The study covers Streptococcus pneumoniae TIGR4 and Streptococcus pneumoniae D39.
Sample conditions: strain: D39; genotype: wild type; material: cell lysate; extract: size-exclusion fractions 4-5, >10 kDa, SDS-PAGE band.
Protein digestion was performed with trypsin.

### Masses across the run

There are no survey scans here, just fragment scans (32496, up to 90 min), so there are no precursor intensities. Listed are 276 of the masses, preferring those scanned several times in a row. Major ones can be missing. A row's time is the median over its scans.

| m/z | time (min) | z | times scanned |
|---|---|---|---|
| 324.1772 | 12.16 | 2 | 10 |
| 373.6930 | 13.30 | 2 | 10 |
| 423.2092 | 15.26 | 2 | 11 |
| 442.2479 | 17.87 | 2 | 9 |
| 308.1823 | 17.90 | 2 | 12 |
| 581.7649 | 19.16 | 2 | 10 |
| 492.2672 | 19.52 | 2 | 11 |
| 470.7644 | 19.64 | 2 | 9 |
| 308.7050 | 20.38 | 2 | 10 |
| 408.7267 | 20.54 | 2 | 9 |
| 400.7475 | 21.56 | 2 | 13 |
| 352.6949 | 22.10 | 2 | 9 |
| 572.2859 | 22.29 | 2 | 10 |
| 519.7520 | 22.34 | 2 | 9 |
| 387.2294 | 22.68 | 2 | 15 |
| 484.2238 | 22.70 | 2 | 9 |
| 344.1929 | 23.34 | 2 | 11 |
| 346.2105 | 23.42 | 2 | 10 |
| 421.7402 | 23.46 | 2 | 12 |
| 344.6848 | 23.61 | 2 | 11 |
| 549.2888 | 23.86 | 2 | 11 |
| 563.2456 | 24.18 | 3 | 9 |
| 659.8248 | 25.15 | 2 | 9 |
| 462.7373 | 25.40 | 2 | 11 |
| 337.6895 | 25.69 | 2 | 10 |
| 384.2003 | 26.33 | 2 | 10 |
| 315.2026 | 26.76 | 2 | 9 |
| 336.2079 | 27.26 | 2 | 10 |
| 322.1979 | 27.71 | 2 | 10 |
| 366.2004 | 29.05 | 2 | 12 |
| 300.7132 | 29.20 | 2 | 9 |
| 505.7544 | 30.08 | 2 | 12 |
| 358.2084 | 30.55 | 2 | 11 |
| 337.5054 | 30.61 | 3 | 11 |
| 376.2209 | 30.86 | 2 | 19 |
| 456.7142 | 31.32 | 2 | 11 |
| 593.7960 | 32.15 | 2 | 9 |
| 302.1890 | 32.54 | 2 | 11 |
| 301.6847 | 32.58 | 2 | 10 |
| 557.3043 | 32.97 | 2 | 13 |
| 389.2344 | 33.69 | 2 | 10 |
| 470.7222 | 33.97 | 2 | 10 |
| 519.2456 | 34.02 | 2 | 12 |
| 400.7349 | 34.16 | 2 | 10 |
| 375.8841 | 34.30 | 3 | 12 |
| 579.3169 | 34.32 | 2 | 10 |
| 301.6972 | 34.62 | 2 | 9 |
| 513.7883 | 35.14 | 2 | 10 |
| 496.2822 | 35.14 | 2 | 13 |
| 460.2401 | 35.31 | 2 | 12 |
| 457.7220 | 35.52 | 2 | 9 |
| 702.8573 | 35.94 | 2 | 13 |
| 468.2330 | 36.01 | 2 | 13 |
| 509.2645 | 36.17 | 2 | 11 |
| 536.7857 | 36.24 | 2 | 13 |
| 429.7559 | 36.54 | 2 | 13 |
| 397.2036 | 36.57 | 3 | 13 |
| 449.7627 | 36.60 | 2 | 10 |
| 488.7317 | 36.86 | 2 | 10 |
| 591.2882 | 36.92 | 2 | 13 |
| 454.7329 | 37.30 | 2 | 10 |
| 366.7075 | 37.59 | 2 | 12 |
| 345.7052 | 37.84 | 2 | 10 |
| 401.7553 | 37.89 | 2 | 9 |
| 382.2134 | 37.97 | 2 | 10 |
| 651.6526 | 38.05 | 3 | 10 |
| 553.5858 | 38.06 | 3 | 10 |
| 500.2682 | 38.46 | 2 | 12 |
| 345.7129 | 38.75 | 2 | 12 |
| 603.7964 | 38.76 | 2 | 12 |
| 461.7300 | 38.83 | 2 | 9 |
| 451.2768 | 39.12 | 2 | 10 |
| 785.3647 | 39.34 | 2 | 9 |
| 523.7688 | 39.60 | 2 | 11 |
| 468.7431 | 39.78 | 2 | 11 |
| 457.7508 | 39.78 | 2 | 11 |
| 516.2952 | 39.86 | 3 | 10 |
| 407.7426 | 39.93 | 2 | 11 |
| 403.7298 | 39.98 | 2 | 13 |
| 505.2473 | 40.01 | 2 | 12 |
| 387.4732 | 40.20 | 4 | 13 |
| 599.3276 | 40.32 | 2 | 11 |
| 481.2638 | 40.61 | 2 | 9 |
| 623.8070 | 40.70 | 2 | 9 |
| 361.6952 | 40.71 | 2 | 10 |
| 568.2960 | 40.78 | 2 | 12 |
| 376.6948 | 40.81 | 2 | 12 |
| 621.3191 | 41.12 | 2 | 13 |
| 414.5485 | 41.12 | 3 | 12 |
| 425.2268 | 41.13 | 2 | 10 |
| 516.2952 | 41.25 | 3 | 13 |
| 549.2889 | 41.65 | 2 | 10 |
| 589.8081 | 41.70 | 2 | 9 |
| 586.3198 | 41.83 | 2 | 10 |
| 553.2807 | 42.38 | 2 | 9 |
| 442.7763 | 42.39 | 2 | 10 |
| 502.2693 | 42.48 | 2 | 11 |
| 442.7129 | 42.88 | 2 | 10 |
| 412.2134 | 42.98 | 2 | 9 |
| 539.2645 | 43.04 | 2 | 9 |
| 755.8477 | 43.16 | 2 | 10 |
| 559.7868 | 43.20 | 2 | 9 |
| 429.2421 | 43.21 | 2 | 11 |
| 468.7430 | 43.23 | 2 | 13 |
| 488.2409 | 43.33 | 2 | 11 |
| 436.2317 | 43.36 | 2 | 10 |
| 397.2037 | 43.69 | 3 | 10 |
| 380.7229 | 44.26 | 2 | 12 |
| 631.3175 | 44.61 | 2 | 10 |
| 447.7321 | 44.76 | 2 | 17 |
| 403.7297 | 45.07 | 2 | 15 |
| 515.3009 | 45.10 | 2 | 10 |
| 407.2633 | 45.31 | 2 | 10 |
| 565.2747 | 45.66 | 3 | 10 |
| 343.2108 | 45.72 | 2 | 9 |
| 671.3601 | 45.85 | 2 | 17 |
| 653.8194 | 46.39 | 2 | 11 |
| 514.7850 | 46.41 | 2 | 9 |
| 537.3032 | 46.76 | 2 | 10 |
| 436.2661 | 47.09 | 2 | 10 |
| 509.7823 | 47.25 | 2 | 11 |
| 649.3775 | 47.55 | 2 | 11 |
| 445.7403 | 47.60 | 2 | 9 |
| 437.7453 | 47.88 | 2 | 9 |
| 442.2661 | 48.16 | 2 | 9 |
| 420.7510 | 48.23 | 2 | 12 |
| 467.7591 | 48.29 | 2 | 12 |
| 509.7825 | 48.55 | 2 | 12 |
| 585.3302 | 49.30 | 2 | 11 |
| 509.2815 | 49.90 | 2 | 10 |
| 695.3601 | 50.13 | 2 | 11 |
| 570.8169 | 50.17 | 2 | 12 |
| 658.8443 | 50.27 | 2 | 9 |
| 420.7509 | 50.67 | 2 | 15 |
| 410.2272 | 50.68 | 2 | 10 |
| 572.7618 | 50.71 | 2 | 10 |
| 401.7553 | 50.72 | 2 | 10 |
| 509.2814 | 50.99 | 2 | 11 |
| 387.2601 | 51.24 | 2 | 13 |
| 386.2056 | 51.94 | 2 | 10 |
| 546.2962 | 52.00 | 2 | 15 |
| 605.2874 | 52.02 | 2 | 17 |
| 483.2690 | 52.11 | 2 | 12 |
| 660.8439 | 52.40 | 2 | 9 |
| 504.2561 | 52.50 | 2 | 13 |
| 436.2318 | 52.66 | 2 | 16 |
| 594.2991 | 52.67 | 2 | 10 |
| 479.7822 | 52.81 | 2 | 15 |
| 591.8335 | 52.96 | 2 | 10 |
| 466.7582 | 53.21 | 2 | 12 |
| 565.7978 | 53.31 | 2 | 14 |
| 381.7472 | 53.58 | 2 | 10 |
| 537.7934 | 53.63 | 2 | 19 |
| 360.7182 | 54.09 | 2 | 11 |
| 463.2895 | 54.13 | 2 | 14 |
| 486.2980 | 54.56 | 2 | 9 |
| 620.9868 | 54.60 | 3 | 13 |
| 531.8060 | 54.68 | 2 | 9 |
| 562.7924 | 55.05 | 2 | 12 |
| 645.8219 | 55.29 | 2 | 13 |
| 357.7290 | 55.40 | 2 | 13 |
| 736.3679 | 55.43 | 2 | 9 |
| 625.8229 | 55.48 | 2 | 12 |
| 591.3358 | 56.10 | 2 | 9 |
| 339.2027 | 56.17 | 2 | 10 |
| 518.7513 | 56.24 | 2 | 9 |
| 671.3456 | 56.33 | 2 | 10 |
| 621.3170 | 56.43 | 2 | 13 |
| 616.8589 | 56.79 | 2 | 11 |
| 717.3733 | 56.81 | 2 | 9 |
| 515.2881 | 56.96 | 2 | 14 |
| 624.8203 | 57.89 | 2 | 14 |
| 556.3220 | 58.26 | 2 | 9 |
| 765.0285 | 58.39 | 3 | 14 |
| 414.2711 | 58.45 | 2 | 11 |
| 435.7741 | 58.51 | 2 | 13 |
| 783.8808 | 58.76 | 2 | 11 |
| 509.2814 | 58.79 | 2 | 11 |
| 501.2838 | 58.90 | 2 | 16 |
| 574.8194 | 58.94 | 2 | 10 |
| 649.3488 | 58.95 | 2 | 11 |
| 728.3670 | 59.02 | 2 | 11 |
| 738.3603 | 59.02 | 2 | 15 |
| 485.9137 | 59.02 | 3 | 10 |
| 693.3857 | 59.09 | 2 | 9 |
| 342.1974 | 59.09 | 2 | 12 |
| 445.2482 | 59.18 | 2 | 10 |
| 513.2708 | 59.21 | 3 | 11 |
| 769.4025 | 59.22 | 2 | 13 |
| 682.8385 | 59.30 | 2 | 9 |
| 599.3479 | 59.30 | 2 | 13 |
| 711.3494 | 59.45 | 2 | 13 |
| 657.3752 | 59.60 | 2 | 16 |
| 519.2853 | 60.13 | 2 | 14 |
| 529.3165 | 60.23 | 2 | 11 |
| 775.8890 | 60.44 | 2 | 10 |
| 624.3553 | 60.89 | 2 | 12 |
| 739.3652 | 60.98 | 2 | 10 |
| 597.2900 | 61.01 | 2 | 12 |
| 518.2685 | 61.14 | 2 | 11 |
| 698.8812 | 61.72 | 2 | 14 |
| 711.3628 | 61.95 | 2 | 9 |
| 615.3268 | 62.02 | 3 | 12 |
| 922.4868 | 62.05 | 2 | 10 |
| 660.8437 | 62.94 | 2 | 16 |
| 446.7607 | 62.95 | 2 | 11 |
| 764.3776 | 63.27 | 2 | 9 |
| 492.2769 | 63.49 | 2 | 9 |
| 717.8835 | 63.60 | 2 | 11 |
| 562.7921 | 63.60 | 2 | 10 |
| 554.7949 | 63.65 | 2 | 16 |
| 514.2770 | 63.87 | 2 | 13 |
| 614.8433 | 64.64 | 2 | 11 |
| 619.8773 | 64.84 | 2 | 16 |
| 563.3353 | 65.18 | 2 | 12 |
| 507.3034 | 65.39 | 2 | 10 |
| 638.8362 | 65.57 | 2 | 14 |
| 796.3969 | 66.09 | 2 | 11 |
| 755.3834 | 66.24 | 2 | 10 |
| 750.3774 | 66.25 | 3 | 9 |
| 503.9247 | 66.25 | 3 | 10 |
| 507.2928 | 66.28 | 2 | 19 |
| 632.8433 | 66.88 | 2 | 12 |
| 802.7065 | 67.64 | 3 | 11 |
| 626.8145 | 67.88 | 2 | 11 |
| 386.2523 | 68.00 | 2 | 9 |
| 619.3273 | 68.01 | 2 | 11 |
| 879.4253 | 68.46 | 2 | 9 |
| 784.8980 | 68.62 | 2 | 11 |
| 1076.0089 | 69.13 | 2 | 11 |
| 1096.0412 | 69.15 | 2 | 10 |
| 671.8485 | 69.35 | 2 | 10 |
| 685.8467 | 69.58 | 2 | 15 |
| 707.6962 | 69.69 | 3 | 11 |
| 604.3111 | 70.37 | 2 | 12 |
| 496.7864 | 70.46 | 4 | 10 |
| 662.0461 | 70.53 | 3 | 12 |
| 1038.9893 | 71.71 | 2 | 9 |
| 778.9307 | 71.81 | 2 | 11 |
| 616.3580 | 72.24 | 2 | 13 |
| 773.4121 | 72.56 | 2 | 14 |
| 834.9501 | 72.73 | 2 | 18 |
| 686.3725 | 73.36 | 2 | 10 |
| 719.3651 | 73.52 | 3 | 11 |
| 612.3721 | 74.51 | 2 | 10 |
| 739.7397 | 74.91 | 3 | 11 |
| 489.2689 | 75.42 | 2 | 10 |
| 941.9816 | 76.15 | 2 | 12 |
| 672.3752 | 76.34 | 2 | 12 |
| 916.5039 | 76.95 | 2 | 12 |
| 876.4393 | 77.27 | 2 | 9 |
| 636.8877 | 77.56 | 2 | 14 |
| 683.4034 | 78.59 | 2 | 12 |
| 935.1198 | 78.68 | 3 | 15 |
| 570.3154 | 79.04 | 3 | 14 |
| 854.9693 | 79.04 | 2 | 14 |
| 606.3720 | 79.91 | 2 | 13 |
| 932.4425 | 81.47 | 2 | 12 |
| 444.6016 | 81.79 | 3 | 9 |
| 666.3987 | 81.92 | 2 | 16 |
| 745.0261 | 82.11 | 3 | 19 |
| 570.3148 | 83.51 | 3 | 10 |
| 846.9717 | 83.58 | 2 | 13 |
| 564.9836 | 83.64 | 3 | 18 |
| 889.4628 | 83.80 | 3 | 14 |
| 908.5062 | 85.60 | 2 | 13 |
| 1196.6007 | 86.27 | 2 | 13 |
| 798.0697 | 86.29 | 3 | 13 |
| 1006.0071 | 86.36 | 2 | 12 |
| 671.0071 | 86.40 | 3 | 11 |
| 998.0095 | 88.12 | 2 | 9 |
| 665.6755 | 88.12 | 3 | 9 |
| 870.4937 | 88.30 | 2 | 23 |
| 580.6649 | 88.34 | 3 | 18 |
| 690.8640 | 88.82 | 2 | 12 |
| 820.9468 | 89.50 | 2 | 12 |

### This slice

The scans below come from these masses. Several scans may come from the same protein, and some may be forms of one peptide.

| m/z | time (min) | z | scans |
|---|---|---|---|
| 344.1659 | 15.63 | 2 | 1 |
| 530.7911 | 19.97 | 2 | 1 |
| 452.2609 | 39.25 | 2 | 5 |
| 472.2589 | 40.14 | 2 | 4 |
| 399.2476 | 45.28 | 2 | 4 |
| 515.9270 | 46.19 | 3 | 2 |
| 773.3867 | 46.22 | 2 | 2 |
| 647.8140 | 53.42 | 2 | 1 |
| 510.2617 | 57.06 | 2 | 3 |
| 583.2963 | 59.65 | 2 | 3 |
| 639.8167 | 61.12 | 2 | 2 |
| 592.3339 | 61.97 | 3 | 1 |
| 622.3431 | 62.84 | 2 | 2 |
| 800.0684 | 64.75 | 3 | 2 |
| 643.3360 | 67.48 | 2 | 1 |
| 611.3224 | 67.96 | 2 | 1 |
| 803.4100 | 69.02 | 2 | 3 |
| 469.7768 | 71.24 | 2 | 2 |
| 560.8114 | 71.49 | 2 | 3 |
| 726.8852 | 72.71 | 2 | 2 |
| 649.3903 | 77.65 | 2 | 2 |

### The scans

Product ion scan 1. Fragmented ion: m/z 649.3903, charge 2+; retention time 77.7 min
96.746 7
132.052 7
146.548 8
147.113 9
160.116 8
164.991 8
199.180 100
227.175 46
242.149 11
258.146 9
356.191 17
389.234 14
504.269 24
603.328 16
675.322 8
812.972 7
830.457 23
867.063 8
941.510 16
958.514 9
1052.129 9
Annotation: [(147.113, "y1 +K"), (389.234, "y3 +LE"), (504.269, "y4 +D"), (603.328, "y5 +V"), (830.457, "y7 +NI"), (958.514, "y8 +Q"), (227.175, "b2 +LI"), (258.146, "y2-H2O"), (941.510, "y8-NH3"), (199.180, "a2"), (242.149, "internal LQ"), (356.191, "internal LQN")]
Peptide call: LILQNIVDLEK
Match confidence: confident, 99%
Protein: S1 RNA binding domain (SPD_0802, A0A0H2ZMZ1)

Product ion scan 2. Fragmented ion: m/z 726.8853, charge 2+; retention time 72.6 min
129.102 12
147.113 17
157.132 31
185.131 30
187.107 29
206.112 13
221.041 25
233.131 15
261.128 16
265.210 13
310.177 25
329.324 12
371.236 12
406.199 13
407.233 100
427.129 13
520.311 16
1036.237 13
Annotation: [(147.113, "y1 +K"), (310.177, "y2 +Y"), (407.233, "y3 +P"), (520.311, "y4 +L"), (185.131, "b2 +LA"), (129.102, "y1-H2O"), (157.132, "a2"), (406.199, "internal ELY")]
Peptide call: LADVEELYLPYK
Match confidence: fairly confident, 90%
Protein: S1 RNA binding domain (SPD_0802, A0A0H2ZMZ1)

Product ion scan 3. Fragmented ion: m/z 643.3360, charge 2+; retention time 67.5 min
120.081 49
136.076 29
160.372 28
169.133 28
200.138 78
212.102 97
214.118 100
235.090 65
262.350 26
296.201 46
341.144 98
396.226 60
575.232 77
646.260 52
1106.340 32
Annotation: [(235.090, "y2 +TD"), (575.232, "y5 +PNE"), (646.260, "y6 +A"), (214.118, "b2 +VN"), (396.226, "b4-H2O"), (212.102, "internal PN"), (341.144, "internal PNE")]
Peptide call: VNLSLLAPNETD
Match confidence: fairly confident, 90%
Protein: S1 RNA binding domain (SPD_0802, A0A0H2ZMZ1)

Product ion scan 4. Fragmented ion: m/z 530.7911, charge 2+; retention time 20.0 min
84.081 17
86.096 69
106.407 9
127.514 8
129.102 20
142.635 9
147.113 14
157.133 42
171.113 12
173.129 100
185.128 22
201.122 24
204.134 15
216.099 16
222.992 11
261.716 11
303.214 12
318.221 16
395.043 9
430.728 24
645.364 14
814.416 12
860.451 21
Annotation: [(147.113, "y1 +K"), (303.214, "y2 +R"), (645.364, "y5 +LND"), (860.451, "y7 +TN"), (430.728, "y7++"), (201.122, "b2 +SL"), (129.102, "y1-H2O"), (173.129, "a2"), (84.081, "imm. K-NH3"), (86.096, "imm. L/I")]
Peptide call: SLTNLNDRK
Match confidence: confident, 98%
Protein: S1 RNA binding domain (SPD_0802, A0A0H2ZMZ1)

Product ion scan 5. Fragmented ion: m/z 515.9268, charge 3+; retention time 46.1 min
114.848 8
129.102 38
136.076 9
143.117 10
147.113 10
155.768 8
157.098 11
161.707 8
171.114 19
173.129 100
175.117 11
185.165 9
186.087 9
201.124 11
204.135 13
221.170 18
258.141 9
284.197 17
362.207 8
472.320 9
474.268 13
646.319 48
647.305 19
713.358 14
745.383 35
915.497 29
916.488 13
Annotation: [(147.113, "y1 +K"), (362.207, "y3 +SQ"), (713.358, "y6 +HDV"), (201.124, "b2 +SI"), (129.102, "y1-H2O"), (173.129, "a2"), (136.076, "imm. Y")]
Peptide call: SIGVGQYQHDVSQK
Match confidence: fairly confident, 90%
Protein: S1 RNA binding domain (SPD_0802, A0A0H2ZMZ1)
Probable second peptide in the scan: IGIVGDNGVGK/2 at m/z 514.79, with b2 171.114, y2 204.135, b3 284.197, y5 474.268, y7 646.319, y8 745.383, y10 915.497

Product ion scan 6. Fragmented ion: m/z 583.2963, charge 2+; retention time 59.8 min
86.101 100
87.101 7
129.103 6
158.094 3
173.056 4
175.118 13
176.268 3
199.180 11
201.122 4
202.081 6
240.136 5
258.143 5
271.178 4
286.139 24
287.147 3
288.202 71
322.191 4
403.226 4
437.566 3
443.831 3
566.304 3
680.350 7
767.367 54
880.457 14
Annotation: [(175.118, "y1 +R"), (288.202, "y2 +I"), (403.226, "y3 +D"), (566.304, "y4 +Y"), (767.367, "y6 +SN"), (880.457, "y7 +I"), (173.056, "b2 +GD"), (286.139, "b3 +I"), (158.094, "y1-NH3"), (271.178, "y2-NH3"), (258.143, "a3"), (201.122, "internal IS"), (202.081, "internal SN")]
Peptide call: GDIISNYDIR
Match confidence: confident, 99%
Protein: S-ribosylhomocysteine lyase (luxS, Q04MC2)

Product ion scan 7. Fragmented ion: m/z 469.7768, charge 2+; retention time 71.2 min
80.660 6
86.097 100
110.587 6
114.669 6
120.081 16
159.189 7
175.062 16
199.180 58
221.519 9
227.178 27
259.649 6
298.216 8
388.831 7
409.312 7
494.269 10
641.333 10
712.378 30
Annotation: [(494.269, "y4"), (641.333, "y5 +F"), (712.378, "y6 +A"), (227.178, "b2 +IL"), (298.216, "b3 +A"), (199.180, "a2"), (86.097, "imm. L/I"), (120.081, "imm. F")]
Peptide call: ILAFFATR
Match confidence: fairly confident, 90%
Protein: S1 RNA binding domain (SPD_0802, A0A0H2ZMZ1)

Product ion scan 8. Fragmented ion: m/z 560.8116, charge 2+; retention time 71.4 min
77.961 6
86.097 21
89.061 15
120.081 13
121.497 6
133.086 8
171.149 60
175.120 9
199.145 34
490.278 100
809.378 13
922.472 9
Annotation: [(175.120, "y1 +R"), (490.278, "y4 +PAF"), (922.472, "y8"), (199.145, "b2 +VV"), (171.149, "a2"), (86.097, "imm. L/I"), (120.081, "imm. F")]
Peptide call: VVLGFDPAFR
Match confidence: fairly confident, 90%
Protein: S1 RNA binding domain (SPD_0802, A0A0H2ZMZ1)

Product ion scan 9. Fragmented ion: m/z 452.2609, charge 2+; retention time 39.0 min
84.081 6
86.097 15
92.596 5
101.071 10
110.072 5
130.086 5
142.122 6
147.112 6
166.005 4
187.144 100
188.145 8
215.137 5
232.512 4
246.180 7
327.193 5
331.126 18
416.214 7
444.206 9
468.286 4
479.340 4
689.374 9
Annotation: [(147.112, "y1 +K"), (246.180, "y2 +V"), (689.374, "y6"), (215.137, "b2 +TI"), (130.086, "y1-NH3"), (187.144, "a2"), (331.126, "internal SEN"), (444.206, "internal ISEN"), (84.081, "imm. K-NH3"), (86.097, "imm. L/I")]
Peptide call: TISENIVK
Match confidence: fairly confident, 90%
Protein: S1 RNA binding domain (SPD_0802, A0A0H2ZMZ1)

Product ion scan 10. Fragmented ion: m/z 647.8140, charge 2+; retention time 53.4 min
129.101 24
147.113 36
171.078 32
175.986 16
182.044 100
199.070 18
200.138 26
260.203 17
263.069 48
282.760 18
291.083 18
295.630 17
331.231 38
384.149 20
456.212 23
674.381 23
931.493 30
Annotation: [(147.113, "y1 +K"), (331.231, "y3 +AI"), (674.381, "y6 +DEV"), (931.493, "y9 +GSL"), (263.069, "b2 +DM[Oxidation]"), (129.101, "y1-H2O"), (199.070, "b2-CH4SO")]
Peptide call: DM[Oxidation]TGSLDEVAIK
Match confidence: fairly confident, 90%
Protein: S1 RNA binding domain (SPD_0802, A0A0H2ZMZ1)

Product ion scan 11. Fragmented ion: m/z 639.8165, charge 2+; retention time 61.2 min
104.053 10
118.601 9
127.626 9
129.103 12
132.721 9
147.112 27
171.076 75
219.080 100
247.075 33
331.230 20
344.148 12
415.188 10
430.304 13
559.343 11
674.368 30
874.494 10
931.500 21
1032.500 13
Relative to scan 10, this peptide measures about 15.99 Da lighter. Recurring here: scan 10's y1, y3, y6 and y9. Moved by the same mass: scan 10's b2 to 247.075.
Annotation: [(147.112, "y1 +K"), (331.230, "y3 +AI"), (430.304, "y4 +V"), (559.343, "y5 +E"), (674.368, "y6 +D"), (874.494, "y8 +SL"), (931.500, "y9 +G"), (247.075, "b2 +DM"), (129.103, "y1-H2O"), (219.080, "a2"), (104.053, "imm. M")]
Peptide call: DMTGSLDEVAIK
Match confidence: confident, 99%
Protein: S1 RNA binding domain (SPD_0802, A0A0H2ZMZ1)

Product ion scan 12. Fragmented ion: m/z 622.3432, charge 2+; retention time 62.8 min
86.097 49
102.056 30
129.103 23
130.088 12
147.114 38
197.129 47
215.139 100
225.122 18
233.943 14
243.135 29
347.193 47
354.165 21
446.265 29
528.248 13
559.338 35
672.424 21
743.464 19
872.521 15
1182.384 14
Annotation: [(147.114, "y1 +K"), (347.193, "y3 +AE"), (446.265, "y4 +V"), (559.338, "y5 +L"), (672.424, "y6 +I"), (743.464, "y7 +A"), (872.521, "y8 +E"), (243.135, "b2 +EL"), (129.103, "y1-H2O"), (130.088, "y1-NH3"), (225.122, "b2-H2O"), (354.165, "b3-H2O"), (102.056, "a1"), (215.139, "a2"), (86.097, "imm. L/I")]
Peptide call: ELEEAILVAEK
Match confidence: confident, 99%
Protein: S1 RNA binding domain (SPD_0802, A0A0H2ZMZ1)

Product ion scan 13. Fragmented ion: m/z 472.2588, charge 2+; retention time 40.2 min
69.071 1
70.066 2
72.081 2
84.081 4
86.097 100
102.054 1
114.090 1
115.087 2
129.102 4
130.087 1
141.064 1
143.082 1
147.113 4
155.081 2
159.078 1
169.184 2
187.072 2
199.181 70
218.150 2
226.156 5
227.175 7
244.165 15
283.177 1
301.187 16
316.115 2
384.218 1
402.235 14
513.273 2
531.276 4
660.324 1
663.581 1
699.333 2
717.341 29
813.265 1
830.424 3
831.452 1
Annotation: [(147.113, "y1 +K"), (244.165, "y2 +P"), (301.187, "y3 +G"), (402.235, "y4 +T"), (531.276, "y5 +E"), (660.324, "y6 +E"), (717.341, "y7 +G"), (830.424, "y8 +I"), (227.175, "b2 +LI"), (129.102, "y1-H2O"), (130.087, "y1-NH3"), (226.156, "y2-H2O"), (283.177, "y3-H2O"), (699.333, "y7-H2O"), (199.181, "a2"), (141.064, "internal TG-H2O"), (155.081, "internal GP"), (159.078, "internal TG"), (187.072, "internal GE"), (316.115, "internal GEE"), (70.066, "imm. P"), (84.081, "imm. K-NH3"), (86.097, "imm. L/I"), (102.054, "imm. E")]
Peptide call: LIGEETGPK
Match confidence: confident, 99%
Protein: S-ribosylhomocysteine lyase (luxS, Q04MC2)

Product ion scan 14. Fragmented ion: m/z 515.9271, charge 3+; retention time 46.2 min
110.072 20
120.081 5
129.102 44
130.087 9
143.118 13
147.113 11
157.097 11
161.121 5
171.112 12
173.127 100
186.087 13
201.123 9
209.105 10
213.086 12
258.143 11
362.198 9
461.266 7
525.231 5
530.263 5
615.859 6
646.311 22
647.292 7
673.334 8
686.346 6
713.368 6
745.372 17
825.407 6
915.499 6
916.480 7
The same precursor as scan 5 and at about the same time. Shared peaks include that scan's b2, y1, y3 and y6.
Annotation: [(147.113, "y1 +K"), (362.198, "y3 +SQ"), (461.266, "y4 +V"), (713.368, "y6 +HD"), (673.334, "y12++"), (201.123, "b2 +SI"), (258.143, "b3 +G"), (129.102, "y1-H2O"), (130.087, "y1-NH3"), (173.127, "a2"), (143.118, "internal IG-CO"), (157.097, "internal GV"), (171.112, "internal IG"), (186.087, "internal GQ"), (110.072, "imm. H")]
Peptide call: SIGVGQYQHDVSQK
Match confidence: fairly confident, 90%
Protein: S1 RNA binding domain (SPD_0802, A0A0H2ZMZ1)

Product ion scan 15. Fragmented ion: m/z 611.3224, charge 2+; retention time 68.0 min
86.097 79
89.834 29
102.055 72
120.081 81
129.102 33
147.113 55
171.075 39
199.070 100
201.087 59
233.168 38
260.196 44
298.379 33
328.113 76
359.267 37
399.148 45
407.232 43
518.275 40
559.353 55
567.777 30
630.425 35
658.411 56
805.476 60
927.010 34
Annotation: [(147.113, "y1 +K"), (260.196, "y2 +L"), (359.267, "y3 +V"), (559.353, "y5 +AE"), (658.411, "y6 +V"), (805.476, "y7 +F"), (129.102, "y1-H2O"), (199.070, "b2-H2O"), (328.113, "b3-H2O"), (399.148, "b4-H2O"), (102.055, "a1"), (201.087, "internal EA"), (86.097, "imm. L/I"), (120.081, "imm. F")]
Peptide call: ESEAFVAEVLK
Match confidence: confident, 99%
Protein: S1 RNA binding domain (SPD_0802, A0A0H2ZMZ1)

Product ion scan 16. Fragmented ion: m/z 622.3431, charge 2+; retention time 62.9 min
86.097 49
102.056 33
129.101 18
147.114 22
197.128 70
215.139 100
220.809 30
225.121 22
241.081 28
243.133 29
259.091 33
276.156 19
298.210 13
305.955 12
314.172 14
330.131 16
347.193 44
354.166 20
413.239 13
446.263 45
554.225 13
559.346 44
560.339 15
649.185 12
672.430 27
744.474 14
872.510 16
Same precursor as scan 12 and at about the same time. The peaks in common include scan 12's b2, y1, y3, y4, y5, y6 and y8.
Annotation: [(147.114, "y1 +K"), (276.156, "y2 +E"), (347.193, "y3 +A"), (446.263, "y4 +V"), (559.346, "y5 +L"), (672.430, "y6 +I"), (872.510, "y8 +EA"), (243.133, "b2 +EL"), (129.101, "y1-H2O"), (225.121, "b2-H2O"), (354.166, "b3-H2O"), (102.056, "a1"), (215.139, "a2"), (241.081, "internal EE-H2O"), (259.091, "internal EE"), (314.172, "internal EAI"), (330.131, "internal EEA"), (413.239, "internal LVAE"), (86.097, "imm. L/I")]
Peptide call: ELEEAILVAEK
Match confidence: confident, 99%
Protein: S1 RNA binding domain (SPD_0802, A0A0H2ZMZ1)

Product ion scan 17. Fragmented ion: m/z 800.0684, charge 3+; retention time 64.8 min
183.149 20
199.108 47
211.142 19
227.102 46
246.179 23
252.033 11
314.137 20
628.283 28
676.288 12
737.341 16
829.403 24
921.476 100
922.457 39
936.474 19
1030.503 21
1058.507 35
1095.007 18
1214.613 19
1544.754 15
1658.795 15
Annotation: [(246.179, "y2 +VK"), (921.476, "y8"), (1058.507, "y9 +H"), (1214.613, "y11 +GV"), (1544.754, "y14 +DNT"), (829.403, "y15++ +L"), (211.142, "b2 +IP"), (628.283, "b6"), (183.149, "a2"), (199.108, "internal PE-CO"), (227.102, "internal PE"), (676.288, "internal PENYTA")]
Peptide call: IPESSNILDNTGVHPENYTAVK
Match confidence: fairly confident, 90%
Protein: S1 RNA binding domain (SPD_0802, A0A0H2ZMZ1)

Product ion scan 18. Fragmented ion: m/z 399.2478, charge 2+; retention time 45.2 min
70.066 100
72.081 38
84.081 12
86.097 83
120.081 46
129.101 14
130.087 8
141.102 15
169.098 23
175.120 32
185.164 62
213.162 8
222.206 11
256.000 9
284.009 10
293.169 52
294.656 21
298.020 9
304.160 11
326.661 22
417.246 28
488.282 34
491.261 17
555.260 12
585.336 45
Annotation: [(175.120, "y1 +R"), (304.160, "y2 +E"), (417.246, "y3 +I"), (488.282, "y4 +A"), (585.336, "y5 +P"), (293.169, "y5++"), (213.162, "b2 +VL"), (185.164, "a2"), (141.102, "internal PA-CO"), (169.098, "internal PA"), (70.066, "imm. P"), (72.081, "imm. V"), (86.097, "imm. L/I")]
Peptide call: VLPAIER
Match confidence: confident, 99%
Protein: S1 RNA binding domain (SPD_0802, A0A0H2ZMZ1)

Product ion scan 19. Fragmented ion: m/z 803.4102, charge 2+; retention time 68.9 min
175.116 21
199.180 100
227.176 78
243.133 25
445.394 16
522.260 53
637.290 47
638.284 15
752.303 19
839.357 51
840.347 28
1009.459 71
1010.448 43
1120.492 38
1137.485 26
Annotation: [(175.116, "y1 +R"), (522.260, "y4 +AFE"), (637.290, "y5 +D"), (839.357, "y7 +SD"), (1009.459, "y9 +GI"), (227.176, "b2 +LI"), (1120.492, "y10-NH3"), (199.180, "a2"), (243.133, "internal LE")]
Peptide call: LILEQGISDDAFER
Match confidence: fairly confident, 90%
Protein: S-ribosylhomocysteine lyase (luxS, Q04MC2)

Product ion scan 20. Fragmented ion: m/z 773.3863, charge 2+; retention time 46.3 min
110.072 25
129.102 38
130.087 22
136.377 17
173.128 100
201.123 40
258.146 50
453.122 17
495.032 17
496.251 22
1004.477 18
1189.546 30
Annotation: [(1004.477, "y8"), (1189.546, "y10 +GQ"), (201.123, "b2 +SI"), (258.146, "b3 +G"), (129.102, "y1-H2O"), (130.087, "y1-NH3"), (173.128, "a2"), (110.072, "imm. H")]
Peptide call: SIGVGQYQHDVSQK
Match confidence: fairly confident, 90%
Protein: S1 RNA binding domain (SPD_0802, A0A0H2ZMZ1)

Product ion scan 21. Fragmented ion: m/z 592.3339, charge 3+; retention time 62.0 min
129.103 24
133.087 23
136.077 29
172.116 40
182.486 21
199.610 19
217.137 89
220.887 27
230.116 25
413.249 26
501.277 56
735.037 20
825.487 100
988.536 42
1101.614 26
Annotation: [(501.277, "y5"), (825.487, "y8 +PVK"), (413.249, "y8++"), (217.137, "a2"), (136.077, "imm. Y")]
Peptide call: MLTTQVIYPVKPASAR
Match confidence: tentative, 60%
Lower-ranked matches: another sequence or form (tentative, 40%)
Protein: S1 RNA binding domain (SPD_0802, A0A0H2ZMZ1), if the peptide is right

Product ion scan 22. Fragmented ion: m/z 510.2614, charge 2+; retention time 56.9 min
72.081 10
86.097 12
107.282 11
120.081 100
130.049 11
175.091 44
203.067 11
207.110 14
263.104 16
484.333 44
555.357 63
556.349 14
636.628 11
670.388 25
Annotation: [(484.333, "y4"), (555.357, "y5 +A"), (670.388, "y6 +D"), (203.067, "b2 +DS"), (263.104, "internal FD"), (72.081, "imm. V"), (86.097, "imm. L/I"), (120.081, "imm. F")]
Peptide call: DSFDAPVLR
Match confidence: confident, 99%
Protein: S1 RNA binding domain (SPD_0802, A0A0H2ZMZ1)

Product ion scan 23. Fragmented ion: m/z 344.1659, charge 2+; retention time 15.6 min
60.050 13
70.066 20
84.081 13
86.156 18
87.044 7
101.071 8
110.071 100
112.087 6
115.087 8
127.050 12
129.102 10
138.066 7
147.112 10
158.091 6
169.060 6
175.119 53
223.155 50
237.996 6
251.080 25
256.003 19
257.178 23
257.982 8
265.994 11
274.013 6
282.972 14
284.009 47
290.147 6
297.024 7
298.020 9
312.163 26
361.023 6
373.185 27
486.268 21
Annotation: none
Peptide call: none found

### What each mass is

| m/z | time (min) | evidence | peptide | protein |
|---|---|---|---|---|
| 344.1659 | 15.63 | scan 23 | unlabelled | - |
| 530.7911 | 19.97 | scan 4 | SLTNLNDRK | S1 RNA binding domain (A0A0H2ZMZ1) |
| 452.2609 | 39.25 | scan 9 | TISENIVK | S1 RNA binding domain (A0A0H2ZMZ1) |
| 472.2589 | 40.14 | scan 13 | LIGEETGPK | luxS |
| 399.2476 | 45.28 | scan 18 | VLPAIER | S1 RNA binding domain (A0A0H2ZMZ1) |
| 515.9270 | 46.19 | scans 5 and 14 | SIGVGQYQHDVSQK | S1 RNA binding domain (A0A0H2ZMZ1) |
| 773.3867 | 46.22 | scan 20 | SIGVGQYQHDVSQK | S1 RNA binding domain (A0A0H2ZMZ1) |
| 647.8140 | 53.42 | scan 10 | DM[Oxidation]TGSLDEVAIK | S1 RNA binding domain (A0A0H2ZMZ1) |
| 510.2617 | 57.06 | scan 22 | DSFDAPVLR | S1 RNA binding domain (A0A0H2ZMZ1) |
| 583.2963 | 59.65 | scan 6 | GDIISNYDIR | luxS |
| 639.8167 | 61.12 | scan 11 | DMTGSLDEVAIK | S1 RNA binding domain (A0A0H2ZMZ1) |
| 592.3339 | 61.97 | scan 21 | MLTTQVIYPVKPASAR (uncertain) | S1 RNA binding domain (A0A0H2ZMZ1), if the peptide is right |
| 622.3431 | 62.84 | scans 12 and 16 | ELEEAILVAEK | S1 RNA binding domain (A0A0H2ZMZ1) |
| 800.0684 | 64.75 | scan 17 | IPESSNILDNTGVHPENYTAVK | S1 RNA binding domain (A0A0H2ZMZ1) |
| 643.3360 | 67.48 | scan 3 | VNLSLLAPNETD | S1 RNA binding domain (A0A0H2ZMZ1) |
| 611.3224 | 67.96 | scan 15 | ESEAFVAEVLK | S1 RNA binding domain (A0A0H2ZMZ1) |
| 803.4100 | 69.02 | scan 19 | LILEQGISDDAFER | luxS |
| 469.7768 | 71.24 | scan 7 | ILAFFATR | S1 RNA binding domain (A0A0H2ZMZ1) |
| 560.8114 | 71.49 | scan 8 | VVLGFDPAFR | S1 RNA binding domain (A0A0H2ZMZ1) |
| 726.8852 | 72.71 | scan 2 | LADVEELYLPYK | S1 RNA binding domain (A0A0H2ZMZ1) |
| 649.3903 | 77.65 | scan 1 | LILQNIVDLEK | S1 RNA binding domain (A0A0H2ZMZ1) |

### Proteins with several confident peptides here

- Scans 1, 2, 3, 4, 5, 7, 8, 9, 10, 11, 12, 14, 15, 16, 17, 18, 20 and 22: 14 peptides of S1 RNA binding domain (SPD_0802, A0A0H2ZMZ1). These scans cover residues 41-52, 60-68, 84-106, 127-137, 241-248, 268-274, 309-318, 378-388, 447-460, 498-505, 539-560, 614-622 and 698-709 of its 709 residues. Scan 21 may belong here too.
- Scans 6, 13 and 19: 3 peptides of S-ribosylhomocysteine lyase (luxS, Q04MC2). These scans cover residues 24-42 and 144-157 of its 160 residues.